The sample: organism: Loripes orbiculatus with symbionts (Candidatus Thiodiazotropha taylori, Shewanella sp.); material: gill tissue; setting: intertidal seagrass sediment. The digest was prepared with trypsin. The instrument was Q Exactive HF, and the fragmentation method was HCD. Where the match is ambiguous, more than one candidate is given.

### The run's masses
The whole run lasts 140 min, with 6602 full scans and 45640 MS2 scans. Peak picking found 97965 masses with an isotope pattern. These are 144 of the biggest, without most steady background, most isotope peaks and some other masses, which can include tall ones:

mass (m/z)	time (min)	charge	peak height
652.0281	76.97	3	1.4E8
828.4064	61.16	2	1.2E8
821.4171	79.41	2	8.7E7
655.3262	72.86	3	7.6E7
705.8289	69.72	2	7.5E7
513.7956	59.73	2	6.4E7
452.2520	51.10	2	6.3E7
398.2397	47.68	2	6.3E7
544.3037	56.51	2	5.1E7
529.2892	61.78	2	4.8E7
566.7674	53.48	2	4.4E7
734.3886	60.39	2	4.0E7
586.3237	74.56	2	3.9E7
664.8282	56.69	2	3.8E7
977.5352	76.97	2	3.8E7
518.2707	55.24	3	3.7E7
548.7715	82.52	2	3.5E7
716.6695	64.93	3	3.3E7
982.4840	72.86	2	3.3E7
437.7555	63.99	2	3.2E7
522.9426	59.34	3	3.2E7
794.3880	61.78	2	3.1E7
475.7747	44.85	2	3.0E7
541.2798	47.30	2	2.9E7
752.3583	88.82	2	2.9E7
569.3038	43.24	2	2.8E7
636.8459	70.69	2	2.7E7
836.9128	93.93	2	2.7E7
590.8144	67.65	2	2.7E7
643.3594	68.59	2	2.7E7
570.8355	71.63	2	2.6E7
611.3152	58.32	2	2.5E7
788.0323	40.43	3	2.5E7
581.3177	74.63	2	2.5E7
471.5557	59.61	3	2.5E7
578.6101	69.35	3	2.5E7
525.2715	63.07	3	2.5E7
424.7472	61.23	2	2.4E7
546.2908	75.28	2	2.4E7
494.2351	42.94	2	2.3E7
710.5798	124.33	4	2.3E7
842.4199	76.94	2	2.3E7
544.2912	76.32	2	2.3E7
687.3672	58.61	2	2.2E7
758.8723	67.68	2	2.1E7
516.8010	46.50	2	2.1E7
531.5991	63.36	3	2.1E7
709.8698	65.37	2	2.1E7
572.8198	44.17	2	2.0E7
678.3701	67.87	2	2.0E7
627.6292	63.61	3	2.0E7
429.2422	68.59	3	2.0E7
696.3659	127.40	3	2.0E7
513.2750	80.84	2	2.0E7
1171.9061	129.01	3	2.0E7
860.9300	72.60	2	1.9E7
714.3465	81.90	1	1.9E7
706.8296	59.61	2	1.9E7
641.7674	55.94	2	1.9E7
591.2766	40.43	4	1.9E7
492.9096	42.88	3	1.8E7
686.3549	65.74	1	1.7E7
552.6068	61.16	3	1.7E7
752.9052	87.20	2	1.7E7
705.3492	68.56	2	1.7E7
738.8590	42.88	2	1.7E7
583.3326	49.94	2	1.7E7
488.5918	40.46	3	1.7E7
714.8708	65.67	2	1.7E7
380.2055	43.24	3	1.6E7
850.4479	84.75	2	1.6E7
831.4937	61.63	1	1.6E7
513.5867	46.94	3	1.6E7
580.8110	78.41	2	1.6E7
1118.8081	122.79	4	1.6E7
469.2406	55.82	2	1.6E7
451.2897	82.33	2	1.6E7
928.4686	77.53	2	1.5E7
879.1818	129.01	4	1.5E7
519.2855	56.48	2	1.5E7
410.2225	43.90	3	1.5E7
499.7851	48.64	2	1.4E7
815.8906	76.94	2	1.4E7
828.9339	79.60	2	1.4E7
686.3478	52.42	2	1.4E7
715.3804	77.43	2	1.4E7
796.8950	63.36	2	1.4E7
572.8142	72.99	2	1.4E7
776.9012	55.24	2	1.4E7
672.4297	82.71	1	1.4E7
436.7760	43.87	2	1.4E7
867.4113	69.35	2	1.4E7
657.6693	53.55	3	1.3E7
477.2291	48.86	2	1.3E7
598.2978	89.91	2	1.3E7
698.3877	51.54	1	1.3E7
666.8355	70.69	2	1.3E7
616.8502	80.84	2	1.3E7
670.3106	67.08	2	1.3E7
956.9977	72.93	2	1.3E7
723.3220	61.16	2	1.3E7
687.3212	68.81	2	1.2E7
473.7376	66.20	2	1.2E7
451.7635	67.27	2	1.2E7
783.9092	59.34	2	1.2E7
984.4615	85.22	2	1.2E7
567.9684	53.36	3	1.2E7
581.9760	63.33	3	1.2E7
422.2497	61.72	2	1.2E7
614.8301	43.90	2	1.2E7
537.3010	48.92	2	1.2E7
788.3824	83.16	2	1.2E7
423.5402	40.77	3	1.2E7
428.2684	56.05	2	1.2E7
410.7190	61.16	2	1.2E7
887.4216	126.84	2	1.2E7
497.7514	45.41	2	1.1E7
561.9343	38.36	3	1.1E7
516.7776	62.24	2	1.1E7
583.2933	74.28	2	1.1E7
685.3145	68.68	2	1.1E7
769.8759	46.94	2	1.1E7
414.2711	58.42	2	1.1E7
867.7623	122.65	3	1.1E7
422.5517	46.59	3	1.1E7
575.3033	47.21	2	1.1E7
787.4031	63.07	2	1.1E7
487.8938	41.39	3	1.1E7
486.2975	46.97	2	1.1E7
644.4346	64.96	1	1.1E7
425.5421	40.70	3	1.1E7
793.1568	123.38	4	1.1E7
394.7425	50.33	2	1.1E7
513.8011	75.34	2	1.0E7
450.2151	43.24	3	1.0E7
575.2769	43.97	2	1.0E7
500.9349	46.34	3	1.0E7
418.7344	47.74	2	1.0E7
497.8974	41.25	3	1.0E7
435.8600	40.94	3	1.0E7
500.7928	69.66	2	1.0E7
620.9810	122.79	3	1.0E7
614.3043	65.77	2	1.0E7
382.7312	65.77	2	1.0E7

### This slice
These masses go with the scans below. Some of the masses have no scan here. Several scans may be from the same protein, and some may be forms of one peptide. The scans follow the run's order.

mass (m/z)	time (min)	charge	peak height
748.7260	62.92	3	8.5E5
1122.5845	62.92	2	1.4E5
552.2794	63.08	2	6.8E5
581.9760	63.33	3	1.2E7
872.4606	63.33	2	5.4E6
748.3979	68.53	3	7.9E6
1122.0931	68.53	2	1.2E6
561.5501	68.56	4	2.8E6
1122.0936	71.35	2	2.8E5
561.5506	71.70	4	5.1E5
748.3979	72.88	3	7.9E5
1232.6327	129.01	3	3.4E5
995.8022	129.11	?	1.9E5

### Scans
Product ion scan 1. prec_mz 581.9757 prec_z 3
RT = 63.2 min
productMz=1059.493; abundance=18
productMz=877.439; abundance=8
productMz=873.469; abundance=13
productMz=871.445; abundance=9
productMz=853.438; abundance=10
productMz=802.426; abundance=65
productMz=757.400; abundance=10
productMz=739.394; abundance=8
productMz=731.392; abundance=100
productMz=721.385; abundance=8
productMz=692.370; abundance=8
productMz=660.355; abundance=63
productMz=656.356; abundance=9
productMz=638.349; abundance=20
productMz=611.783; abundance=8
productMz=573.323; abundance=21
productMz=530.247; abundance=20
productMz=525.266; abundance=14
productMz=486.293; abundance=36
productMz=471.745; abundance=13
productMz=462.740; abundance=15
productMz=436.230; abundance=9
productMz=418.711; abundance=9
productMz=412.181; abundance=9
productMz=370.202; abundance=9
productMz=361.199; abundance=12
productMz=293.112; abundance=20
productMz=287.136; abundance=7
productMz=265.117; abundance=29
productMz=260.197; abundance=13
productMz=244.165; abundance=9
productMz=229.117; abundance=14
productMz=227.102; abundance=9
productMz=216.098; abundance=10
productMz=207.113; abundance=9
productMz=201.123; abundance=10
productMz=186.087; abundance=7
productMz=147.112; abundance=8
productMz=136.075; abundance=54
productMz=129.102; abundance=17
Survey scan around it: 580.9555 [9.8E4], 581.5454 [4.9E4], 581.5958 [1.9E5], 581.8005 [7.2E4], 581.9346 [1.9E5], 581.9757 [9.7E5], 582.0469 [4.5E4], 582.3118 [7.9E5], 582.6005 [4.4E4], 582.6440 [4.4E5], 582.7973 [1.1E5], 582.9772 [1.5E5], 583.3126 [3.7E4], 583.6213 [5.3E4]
Fragment assignments: 129.10 y_1-H2O, 147.11 y_1, 186.09 internal-NA, 201.12 internal-DI-CO, 216.10 internal-TN, 227.10 internal-PE, 229.12 internal-DI, 260.20 y_2, 287.14 internal-TNA, 370.20 b_7-H2O 2+, 412.18 b_4-H2O, 436.23 b_8 2+, 462.74 b_9-H2O 2+, 471.75 b_9 2+, 486.29 y_4, 525.27 b_5-H2O, 573.32 y_5, 638.35 b_6-H2O, 656.36 b_6, 660.36 y_6, 731.39 y_7, 739.39 b_7-H2O, 757.40 b_7, 802.43 y_8, 853.44 b_8-H2O, 871.45 b_8, 873.47 y_9
Potential peptides:
- EGKDILTNAAASSPELK | confident, 99%

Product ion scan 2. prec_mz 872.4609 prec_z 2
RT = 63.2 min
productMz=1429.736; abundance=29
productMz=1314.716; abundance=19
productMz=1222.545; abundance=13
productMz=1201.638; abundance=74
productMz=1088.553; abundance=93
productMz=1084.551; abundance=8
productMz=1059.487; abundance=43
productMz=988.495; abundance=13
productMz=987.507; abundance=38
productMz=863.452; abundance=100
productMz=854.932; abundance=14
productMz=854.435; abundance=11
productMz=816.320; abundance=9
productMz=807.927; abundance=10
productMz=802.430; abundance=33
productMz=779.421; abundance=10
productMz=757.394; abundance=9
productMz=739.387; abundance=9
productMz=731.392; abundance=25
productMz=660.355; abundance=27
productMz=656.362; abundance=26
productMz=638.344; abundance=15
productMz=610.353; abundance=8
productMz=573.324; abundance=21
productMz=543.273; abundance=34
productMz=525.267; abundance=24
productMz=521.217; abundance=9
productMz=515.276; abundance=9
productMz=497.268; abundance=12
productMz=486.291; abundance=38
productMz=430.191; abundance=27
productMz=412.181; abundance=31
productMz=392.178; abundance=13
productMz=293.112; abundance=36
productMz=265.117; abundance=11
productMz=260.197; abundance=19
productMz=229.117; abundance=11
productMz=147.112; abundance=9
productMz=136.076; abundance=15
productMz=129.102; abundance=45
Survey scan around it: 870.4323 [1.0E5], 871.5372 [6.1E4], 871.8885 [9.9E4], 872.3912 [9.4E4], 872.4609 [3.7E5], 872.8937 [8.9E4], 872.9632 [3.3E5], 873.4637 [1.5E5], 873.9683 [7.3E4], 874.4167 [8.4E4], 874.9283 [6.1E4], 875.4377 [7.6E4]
The same neutral mass as scan 1, at another charge and at about the same time. Shared peaks include that scan's b_7, y_1, y_2, y_4, y_5, y_6, y_7 and y_8.
Fragment assignments: 129.10 y_1-H2O, 147.11 y_1, 229.12 internal-DI, 260.20 y_2, 412.18 b_4-H2O, 430.19 b_4, 486.29 y_4, 525.27 b_5-H2O, 543.27 b_5, 573.32 y_5, 638.34 b_6-H2O, 656.36 b_6, 660.36 y_6, 731.39 y_7, 739.39 b_7-H2O, 757.39 b_7, 779.42 y_15 2+, 802.43 y_8, 807.93 y_16 2+, 854.44 b_8-NH3, 863.45 precursor-H2O 2+, 987.51 y_10, 1084.55 b_11, 1088.55 y_11, 1201.64 y_12, 1314.72 y_13, 1429.74 y_14
Potential peptides:
- EGKDILTNAAASSPELK | confident, 99%

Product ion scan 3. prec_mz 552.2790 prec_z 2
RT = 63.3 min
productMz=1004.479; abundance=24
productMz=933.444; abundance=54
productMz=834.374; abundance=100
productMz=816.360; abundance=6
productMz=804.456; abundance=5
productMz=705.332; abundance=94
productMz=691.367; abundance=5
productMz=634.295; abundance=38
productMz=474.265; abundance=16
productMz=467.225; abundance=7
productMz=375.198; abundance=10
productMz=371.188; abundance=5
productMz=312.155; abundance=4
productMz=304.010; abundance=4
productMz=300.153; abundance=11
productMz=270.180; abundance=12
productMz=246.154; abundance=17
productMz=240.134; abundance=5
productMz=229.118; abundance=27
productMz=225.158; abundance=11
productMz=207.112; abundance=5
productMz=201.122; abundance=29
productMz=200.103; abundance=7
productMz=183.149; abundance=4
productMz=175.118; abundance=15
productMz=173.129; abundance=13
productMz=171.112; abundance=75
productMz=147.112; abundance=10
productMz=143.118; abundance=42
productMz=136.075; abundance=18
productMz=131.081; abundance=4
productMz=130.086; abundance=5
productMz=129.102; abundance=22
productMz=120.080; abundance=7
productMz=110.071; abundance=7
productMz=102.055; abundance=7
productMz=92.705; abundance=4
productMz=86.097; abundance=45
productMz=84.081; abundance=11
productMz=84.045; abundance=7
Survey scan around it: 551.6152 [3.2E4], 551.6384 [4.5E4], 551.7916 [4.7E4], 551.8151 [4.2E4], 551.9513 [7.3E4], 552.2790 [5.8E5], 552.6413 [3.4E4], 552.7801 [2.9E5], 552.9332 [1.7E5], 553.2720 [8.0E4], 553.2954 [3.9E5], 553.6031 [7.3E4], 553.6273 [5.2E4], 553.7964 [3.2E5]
Fragment assignments: 84.05 E-H2O immonium, 102.06 E immonium, 143.12 a_2, 171.11 b_2, 175.12 y_1, 201.12 internal-VE-CO, 229.12 internal-VE, 246.15 y_2, 270.18 b_3, 300.15 internal-AVE, 371.19 internal-AVEA, 375.20 y_3, 467.23 y_8 2+, 474.27 y_4, 634.30 y_5, 705.33 y_6, 816.36 y_7-H2O, 834.37 y_7, 933.44 y_8, 1004.48 y_9
Potential peptides:
- VAVEAC(+57.02)VEAR | confident, 99%

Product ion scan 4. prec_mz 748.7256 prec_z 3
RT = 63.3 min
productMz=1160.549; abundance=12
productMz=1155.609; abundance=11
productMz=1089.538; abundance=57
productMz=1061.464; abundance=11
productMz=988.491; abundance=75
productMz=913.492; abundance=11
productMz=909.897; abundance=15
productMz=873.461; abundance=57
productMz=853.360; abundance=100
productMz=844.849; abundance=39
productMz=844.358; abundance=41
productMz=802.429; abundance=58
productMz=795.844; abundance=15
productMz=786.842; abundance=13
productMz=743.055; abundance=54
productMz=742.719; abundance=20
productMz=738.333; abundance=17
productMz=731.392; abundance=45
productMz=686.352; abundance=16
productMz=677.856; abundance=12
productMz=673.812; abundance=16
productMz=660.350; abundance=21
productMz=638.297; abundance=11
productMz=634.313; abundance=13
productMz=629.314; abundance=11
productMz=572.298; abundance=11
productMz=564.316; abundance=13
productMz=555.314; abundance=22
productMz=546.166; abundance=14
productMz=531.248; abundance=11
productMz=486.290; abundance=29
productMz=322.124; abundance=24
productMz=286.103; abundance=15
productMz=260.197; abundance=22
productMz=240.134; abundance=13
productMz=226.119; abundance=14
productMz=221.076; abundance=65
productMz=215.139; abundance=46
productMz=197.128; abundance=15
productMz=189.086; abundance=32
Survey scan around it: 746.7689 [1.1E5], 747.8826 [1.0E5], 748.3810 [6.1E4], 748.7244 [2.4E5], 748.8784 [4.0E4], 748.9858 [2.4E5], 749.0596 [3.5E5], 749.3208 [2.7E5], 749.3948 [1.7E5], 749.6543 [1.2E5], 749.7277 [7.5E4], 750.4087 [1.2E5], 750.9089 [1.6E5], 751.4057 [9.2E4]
Compared with scan 2, the neutral mass is about 500.25 Da heavier. The peaks in common include that scan's y_2, y_4, y_6, y_7 and y_8.
Fragment assignments: 215.14 a_2, 260.20 y_2, 486.29 y_4, 555.31 y_5-H2O, 629.31 b_5, 660.35 y_6, 686.35 b_12 2+, 731.39 y_7, 742.72 precursor-H2O 3+, 802.43 y_8, 873.46 y_9, 988.49 y_10, 1089.54 y_11
Potential peptides:
- ELEKEGKDILTN(+0.98)AAASSPELK | fairly confident, 90%

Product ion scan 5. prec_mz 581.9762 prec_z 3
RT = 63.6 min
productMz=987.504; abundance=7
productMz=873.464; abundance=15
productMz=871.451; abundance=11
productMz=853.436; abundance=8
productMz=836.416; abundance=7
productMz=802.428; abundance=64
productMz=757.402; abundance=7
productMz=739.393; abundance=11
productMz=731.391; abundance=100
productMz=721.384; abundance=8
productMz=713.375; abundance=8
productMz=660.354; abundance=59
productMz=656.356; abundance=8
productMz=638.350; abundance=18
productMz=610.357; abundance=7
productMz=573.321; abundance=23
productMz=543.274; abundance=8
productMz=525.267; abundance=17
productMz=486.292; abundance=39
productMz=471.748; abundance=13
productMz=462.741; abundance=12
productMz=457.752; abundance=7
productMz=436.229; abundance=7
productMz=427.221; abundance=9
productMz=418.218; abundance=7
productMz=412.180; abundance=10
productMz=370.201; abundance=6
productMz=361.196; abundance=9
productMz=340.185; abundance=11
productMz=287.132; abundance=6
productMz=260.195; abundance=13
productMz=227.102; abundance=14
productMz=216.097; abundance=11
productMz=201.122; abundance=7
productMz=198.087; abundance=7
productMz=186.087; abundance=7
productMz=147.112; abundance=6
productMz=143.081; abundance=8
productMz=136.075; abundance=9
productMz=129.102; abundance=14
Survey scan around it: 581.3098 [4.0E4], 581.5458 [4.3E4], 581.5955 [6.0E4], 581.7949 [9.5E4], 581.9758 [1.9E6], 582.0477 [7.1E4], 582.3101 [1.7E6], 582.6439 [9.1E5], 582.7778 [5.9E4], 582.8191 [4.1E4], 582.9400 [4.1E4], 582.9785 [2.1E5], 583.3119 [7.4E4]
The same neutral mass as scan 2, at another charge and at about the same time. The peaks in common include scan 2's y_1, y_2, y_4, y_5, y_6, y_7, y_8 and y_10.
Fragment assignments: 129.10 y_1-H2O, 143.08 internal-AA, 147.11 y_1, 186.09 internal-NA, 198.09 internal-TN-H2O, 216.10 internal-TN, 227.10 internal-PE, 260.20 y_2, 287.13 internal-TNA, 340.19 internal-PEL, 370.20 b_7-H2O 2+, 412.18 b_4-H2O, 427.22 b_8-H2O 2+, 436.23 b_8 2+, 462.74 b_9-H2O 2+, 471.75 b_9 2+, 486.29 y_4, 525.27 b_5-H2O, 543.27 b_5, 573.32 y_5, 638.35 b_6-H2O, 656.36 b_6, 660.35 y_6, 713.38 y_7-H2O, 731.39 y_7, 739.39 b_7-H2O, 757.40 b_7, 802.43 y_8, 853.44 b_8-H2O, 871.45 b_8, 873.46 y_9, 987.50 y_10
Potential peptides:
- EGKDILTNAAASSPELK | confident, 99%

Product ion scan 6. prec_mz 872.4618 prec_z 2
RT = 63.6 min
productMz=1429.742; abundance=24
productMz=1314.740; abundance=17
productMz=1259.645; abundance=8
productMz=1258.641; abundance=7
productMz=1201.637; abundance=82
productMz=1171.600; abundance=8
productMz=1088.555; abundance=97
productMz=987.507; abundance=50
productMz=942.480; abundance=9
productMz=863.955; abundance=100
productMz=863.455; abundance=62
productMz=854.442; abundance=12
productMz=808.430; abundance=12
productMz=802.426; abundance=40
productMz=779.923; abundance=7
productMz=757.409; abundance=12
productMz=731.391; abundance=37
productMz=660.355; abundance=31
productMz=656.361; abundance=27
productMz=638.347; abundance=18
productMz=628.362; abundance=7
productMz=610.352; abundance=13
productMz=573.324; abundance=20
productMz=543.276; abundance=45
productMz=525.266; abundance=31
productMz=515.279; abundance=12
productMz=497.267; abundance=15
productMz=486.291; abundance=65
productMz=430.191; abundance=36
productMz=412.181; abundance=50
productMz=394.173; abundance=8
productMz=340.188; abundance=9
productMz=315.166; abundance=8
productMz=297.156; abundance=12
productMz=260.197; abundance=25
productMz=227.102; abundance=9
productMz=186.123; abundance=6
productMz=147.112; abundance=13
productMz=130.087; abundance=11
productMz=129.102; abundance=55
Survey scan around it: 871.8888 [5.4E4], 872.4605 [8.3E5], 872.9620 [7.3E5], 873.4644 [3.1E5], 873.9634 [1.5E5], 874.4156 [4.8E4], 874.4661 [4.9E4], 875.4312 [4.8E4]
Same precursor as scan 2 and at about the same time. The peaks in common include scan 2's y_5, y_6, y_7, y_8, y_10, y_11, y_12 and y_14.
Fragment assignments: 129.10 y_1-H2O, 130.09 y_1-NH3, 147.11 y_1, 186.12 internal-GK, 227.10 internal-PE, 260.20 y_2, 297.16 b_3-H2O, 315.17 b_3, 340.19 internal-PEL, 412.18 b_4-H2O, 430.19 b_4, 486.29 y_4, 515.28 a_5, 525.27 b_5-H2O, 543.28 b_5, 573.32 y_5, 628.36 a_6, 638.35 b_6-H2O, 656.36 b_6, 660.36 y_6, 731.39 y_7, 757.41 b_7, 802.43 y_8, 863.46 precursor-H2O 2+, 863.96 precursor-NH3 2+, 942.48 b_9, 987.51 y_10, 1088.56 y_11, 1171.60 b_12, 1201.64 y_12, 1429.74 y_14
Potential peptides:
- EGKDILTNAAASSPELK | confident, 99%

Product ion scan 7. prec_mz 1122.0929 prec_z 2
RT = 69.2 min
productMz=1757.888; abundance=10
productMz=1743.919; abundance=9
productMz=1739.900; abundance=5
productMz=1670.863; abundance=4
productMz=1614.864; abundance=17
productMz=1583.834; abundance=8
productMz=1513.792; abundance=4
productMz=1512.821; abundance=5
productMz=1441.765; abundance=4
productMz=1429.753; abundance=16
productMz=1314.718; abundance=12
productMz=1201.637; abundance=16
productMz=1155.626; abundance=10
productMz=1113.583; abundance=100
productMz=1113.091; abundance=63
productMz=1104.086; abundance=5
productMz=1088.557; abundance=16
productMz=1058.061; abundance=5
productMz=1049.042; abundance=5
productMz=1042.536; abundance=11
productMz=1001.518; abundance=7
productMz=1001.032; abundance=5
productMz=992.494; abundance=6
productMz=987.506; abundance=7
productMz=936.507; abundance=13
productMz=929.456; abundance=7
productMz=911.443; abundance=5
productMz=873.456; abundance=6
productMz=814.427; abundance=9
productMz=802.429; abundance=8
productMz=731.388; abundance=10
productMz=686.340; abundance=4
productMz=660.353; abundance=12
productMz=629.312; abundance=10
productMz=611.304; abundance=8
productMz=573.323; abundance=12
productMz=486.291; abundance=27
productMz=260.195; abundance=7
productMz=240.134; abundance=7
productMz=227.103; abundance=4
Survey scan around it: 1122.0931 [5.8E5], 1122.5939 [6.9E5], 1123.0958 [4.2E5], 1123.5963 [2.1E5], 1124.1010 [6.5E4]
Compared with scan 4, this peptide measures about 0.98 Da lighter. Recurring here: scan 4's b_5, y_2, y_4, y_6, y_7, y_8 and y_9. Moved by the same mass: scan 4's y_10 to 987.51, y_11 to 1088.56.
Fragment assignments: 227.10 internal-PE, 260.20 y_2, 486.29 y_4, 573.32 y_5, 611.30 b_5-H2O, 629.31 b_5, 660.35 y_6, 686.34 b_6, 731.39 y_7, 802.43 y_8, 814.43 b_7, 873.46 y_9, 911.44 b_8-H2O, 929.46 b_8, 936.51 y_18 2+, 987.51 y_10, 992.49 b_19 2+, 1001.03 y_19 2+, 1042.54 b_9, 1049.04 b_20 2+, 1088.56 y_11, 1113.09 precursor-H2O 2+, 1113.58 precursor-NH3 2+, 1155.63 b_10, 1201.64 y_12, 1314.72 y_13, 1429.75 y_14, 1441.77 b_13, 1583.83 b_15, 1614.86 y_16, 1670.86 b_16, 1739.90 b_17-H2O, 1743.92 y_17, 1757.89 b_17
Potential peptides:
- ELEKEGKDILTNAAASSPELK | confident, 99%

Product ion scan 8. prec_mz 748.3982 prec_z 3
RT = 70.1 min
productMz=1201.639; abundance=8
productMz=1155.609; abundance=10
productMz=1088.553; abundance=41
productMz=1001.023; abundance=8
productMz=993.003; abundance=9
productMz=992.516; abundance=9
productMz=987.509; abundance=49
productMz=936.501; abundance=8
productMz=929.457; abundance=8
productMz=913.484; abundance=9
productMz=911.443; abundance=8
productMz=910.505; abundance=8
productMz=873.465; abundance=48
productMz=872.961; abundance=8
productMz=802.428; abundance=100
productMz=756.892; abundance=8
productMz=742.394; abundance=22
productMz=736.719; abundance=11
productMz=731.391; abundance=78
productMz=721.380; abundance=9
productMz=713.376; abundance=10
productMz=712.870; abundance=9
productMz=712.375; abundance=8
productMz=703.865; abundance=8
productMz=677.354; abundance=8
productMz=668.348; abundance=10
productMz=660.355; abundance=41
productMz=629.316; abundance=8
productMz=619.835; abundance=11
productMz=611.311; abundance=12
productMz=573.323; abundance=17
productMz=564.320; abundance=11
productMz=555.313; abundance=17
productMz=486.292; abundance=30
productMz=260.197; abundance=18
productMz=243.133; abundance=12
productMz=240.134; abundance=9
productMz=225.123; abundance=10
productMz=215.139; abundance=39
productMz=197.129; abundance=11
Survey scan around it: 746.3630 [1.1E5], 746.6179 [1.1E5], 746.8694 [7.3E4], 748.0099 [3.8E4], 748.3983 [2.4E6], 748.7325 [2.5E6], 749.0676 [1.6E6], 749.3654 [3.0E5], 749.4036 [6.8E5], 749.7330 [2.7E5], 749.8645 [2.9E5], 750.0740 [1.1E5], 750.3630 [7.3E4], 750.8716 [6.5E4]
The same neutral mass as scan 7, at another charge. The peaks in common include that scan's y_7, y_8, y_9, y_10, y_11, y_12, y_18 2+ and y_19 2+.
Fragment assignments: 215.14 a_2, 225.12 b_2-H2O, 243.13 b_2, 260.20 y_2, 486.29 y_4, 555.31 y_5-H2O, 573.32 y_5, 619.84 b_11-H2O 2+, 629.32 b_5, 660.36 y_6, 677.35 b_12-NH3 2+, 712.38 b_13-H2O 2+, 712.87 b_13-NH3 2+, 713.38 y_7-H2O, 721.38 b_13 2+, 731.39 y_7, 742.39 precursor-H2O 3+, 756.89 b_14 2+, 802.43 y_8, 873.47 y_9, 911.44 b_8-H2O, 929.46 b_8, 936.50 y_18 2+, 987.51 y_10, 1001.02 y_19 2+, 1088.55 y_11, 1155.61 b_10, 1201.64 y_12
Potential peptides:
- ELEKEGKDILTNAAASSPELK | confident, 99%

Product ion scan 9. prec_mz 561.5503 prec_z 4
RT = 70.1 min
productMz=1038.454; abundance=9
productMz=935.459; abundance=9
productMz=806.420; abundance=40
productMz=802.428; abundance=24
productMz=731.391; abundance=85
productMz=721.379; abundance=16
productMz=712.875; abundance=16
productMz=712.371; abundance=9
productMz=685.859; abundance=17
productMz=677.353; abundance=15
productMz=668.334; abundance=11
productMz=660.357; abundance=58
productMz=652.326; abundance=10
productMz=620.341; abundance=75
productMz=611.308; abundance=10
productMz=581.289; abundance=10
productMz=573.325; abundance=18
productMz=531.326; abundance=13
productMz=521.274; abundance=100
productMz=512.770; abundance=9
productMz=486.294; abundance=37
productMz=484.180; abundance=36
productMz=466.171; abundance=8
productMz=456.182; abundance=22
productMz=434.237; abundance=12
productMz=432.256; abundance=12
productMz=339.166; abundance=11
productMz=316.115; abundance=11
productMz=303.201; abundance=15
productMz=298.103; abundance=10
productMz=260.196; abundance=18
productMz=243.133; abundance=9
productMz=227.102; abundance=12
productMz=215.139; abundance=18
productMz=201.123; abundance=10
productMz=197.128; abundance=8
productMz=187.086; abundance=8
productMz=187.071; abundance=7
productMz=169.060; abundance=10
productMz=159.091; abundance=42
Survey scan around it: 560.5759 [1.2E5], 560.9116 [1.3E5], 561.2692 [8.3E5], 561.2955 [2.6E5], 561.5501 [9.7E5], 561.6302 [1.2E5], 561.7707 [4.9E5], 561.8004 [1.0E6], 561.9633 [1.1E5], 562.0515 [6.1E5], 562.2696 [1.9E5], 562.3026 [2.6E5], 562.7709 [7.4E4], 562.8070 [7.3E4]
Same neutral mass as scan 8, at another charge and at about the same time. Recurring here: that scan's b_2, b_13 2+, y_2, y_4, y_5, y_6, y_7 and y_8.
Fragment assignments: 169.06 internal-EG-H2O, 187.07 internal-EG, 215.14 a_2, 227.10 internal-PE, 243.13 b_2, 260.20 y_2, 486.29 y_4, 512.77 b_9-H2O 2+, 573.33 y_5, 660.36 y_6, 677.35 b_12-NH3 2+, 685.86 b_12 2+, 712.37 b_13-H2O 2+, 712.88 b_13-H2O 2+ 13C, 721.38 b_13 2+, 731.39 y_7, 802.43 y_8
Potential peptides:
- ELEKEGKDILTNAAASSPELK | fairly confident, 90%

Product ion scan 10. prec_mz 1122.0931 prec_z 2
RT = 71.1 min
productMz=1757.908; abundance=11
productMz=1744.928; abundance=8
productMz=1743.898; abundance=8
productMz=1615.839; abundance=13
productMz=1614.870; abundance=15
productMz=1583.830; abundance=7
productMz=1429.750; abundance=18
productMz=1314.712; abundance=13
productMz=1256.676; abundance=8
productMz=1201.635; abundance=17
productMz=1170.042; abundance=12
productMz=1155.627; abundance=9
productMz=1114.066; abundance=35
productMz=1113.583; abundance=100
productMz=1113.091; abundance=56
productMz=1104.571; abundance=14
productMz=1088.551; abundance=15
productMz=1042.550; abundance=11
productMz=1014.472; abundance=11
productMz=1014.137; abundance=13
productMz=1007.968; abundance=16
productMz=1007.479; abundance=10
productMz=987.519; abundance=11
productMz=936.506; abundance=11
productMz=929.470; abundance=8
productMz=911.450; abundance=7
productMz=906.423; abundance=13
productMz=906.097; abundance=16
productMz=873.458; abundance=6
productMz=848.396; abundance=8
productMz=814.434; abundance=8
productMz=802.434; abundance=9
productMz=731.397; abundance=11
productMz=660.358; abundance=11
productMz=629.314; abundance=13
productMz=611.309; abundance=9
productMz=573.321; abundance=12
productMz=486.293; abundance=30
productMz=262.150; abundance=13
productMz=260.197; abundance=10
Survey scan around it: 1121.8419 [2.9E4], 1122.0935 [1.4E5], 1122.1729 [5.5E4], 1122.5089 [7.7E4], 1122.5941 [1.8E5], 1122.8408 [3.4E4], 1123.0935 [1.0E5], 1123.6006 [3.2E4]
The same precursor as scan 7, but 2 min later. The peaks in common include scan 7's y_10, y_11, y_12, y_13, y_14, y_16, y_17 and y_18 2+.
Fragment assignments: 260.20 y_2, 486.29 y_4, 573.32 y_5, 611.31 b_5-H2O, 629.31 b_5, 660.36 y_6, 731.40 y_7, 802.43 y_8, 814.43 b_7, 873.46 y_9, 911.45 b_8-H2O, 929.47 b_8, 936.51 y_18 2+, 987.52 y_10, 1042.55 b_9, 1088.55 y_11, 1113.09 precursor-H2O 2+, 1113.58 precursor-NH3 2+, 1155.63 b_10, 1201.64 y_12, 1256.68 b_11, 1314.71 y_13, 1429.75 y_14, 1583.83 b_15, 1614.87 y_16, 1743.90 y_17, 1757.91 b_17
Potential peptides:
- ELEKEGKDILTNAAASSPELK | confident, 99%

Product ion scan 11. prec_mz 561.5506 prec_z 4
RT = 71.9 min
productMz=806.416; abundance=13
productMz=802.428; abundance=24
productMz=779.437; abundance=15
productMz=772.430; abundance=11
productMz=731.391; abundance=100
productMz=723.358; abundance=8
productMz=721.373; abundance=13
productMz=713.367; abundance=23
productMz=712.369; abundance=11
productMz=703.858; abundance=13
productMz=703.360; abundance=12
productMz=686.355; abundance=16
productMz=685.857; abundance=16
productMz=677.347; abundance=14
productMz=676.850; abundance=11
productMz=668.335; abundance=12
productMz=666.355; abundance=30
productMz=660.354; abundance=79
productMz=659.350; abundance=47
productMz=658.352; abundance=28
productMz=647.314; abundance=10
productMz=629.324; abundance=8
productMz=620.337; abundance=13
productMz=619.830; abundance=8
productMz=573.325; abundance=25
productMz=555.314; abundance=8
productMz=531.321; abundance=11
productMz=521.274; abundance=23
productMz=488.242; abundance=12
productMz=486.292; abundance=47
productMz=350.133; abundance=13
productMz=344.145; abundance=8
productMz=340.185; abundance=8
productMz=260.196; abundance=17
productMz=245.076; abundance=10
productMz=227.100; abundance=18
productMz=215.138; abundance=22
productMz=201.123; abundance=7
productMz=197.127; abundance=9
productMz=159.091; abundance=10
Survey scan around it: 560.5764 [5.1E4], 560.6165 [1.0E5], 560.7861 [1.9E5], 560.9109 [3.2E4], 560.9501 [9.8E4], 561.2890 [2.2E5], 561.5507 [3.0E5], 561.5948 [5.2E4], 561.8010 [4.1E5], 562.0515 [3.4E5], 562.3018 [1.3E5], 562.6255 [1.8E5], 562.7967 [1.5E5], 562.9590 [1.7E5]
Same neutral mass as scan 8, in a different charge state, but 2 min later. Shared peaks include scan 8's b_13 2+, y_2, y_4, y_5, y_6, y_7 and y_8.
Fragment assignments: 215.14 a_2, 227.10 internal-PE, 260.20 y_2, 340.19 internal-PEL, 486.29 y_4, 555.31 y_5-H2O, 573.33 y_5, 619.83 b_11-H2O 2+, 660.35 y_6, 668.34 b_6-H2O, 676.85 b_12-H2O 2+, 677.35 b_12-NH3 2+, 685.86 b_12 2+, 686.36 b_12 2+ 13C, 712.37 b_13-H2O 2+, 721.37 b_13 2+, 731.39 y_7, 779.44 y_15 2+, 802.43 y_8
Potential peptides:
- ELEKEGKDILTNAAASSPELK | fairly confident, 90%

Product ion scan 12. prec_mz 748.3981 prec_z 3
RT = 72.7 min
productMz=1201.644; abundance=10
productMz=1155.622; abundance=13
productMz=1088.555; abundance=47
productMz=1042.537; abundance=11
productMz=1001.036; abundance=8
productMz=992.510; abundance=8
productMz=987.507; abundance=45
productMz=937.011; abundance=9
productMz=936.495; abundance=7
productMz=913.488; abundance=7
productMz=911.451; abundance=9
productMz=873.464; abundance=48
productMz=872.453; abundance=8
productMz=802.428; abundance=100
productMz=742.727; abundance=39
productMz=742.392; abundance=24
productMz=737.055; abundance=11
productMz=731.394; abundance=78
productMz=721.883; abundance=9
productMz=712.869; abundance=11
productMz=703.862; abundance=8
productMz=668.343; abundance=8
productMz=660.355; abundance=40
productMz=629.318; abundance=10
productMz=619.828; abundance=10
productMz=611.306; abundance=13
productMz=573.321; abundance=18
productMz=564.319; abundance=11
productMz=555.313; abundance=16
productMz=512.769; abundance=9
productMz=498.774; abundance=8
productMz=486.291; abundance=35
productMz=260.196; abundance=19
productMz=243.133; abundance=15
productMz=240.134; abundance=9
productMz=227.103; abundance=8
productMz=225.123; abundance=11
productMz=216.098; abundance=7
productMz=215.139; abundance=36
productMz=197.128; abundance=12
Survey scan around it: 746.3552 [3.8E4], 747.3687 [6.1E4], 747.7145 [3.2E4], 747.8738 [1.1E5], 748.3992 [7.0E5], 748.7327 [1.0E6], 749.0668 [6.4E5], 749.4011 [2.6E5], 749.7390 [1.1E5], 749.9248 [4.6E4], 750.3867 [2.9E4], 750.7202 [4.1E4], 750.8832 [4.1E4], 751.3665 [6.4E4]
The same precursor as scan 8, but 3 min later. Shared peaks include scan 8's y_7, y_8, y_9, y_10, y_11, y_12, y_18 2+ and y_19 2+.
Fragment assignments: 215.14 a_2, 216.10 internal-TN, 225.12 b_2-H2O, 227.10 internal-PE, 243.13 b_2, 260.20 y_2, 486.29 y_4, 512.77 b_9-H2O 2+, 555.31 y_5-H2O, 573.32 y_5, 611.31 b_5-H2O, 619.83 b_11-H2O 2+, 629.32 b_5, 660.36 y_6, 712.87 b_13-NH3 2+, 731.39 y_7, 742.39 precursor-H2O 3+, 742.73 precursor-NH3 3+, 802.43 y_8, 872.45 y_17 2+, 873.46 y_9, 911.45 b_8-H2O, 936.50 y_18 2+, 987.51 y_10, 1001.04 y_19 2+, 1042.54 b_9, 1088.56 y_11, 1155.62 b_10, 1201.64 y_12
Potential peptides:
- ELEKEGKDILTNAAASSPELK | confident, 99%

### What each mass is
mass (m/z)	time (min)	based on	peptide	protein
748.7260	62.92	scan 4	ELEKEGKDILTN(+0.98)AAASSPELK	cbbL
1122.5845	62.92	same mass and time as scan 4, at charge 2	ELEKEGKDILTN(+0.98)AAASSPELK	cbbL
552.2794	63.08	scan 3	VAVEAC(+57.02)VEAR	cbbL
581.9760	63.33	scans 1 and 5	EGKDILTNAAASSPELK	cbbL
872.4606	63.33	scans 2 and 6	EGKDILTNAAASSPELK	cbbL
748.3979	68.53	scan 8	ELEKEGKDILTNAAASSPELK	cbbL
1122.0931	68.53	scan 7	ELEKEGKDILTNAAASSPELK	cbbL
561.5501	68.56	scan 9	ELEKEGKDILTNAAASSPELK	cbbL
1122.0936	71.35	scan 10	ELEKEGKDILTNAAASSPELK	cbbL
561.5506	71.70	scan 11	ELEKEGKDILTNAAASSPELK	cbbL
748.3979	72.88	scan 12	ELEKEGKDILTNAAASSPELK	cbbL
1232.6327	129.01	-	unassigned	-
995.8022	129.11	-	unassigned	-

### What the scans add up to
- Scans 1, 2, 3, 4, 5, 6, 7, 8, 9, 10, 11 and 12: 3 peptides of Ribulose bisphosphate carboxylase large chain (cbbL, A0A944M9Q7, Candidatus Thiodiazotropha). These scans cover residues 414-423 and 428-448 of its 472 residues.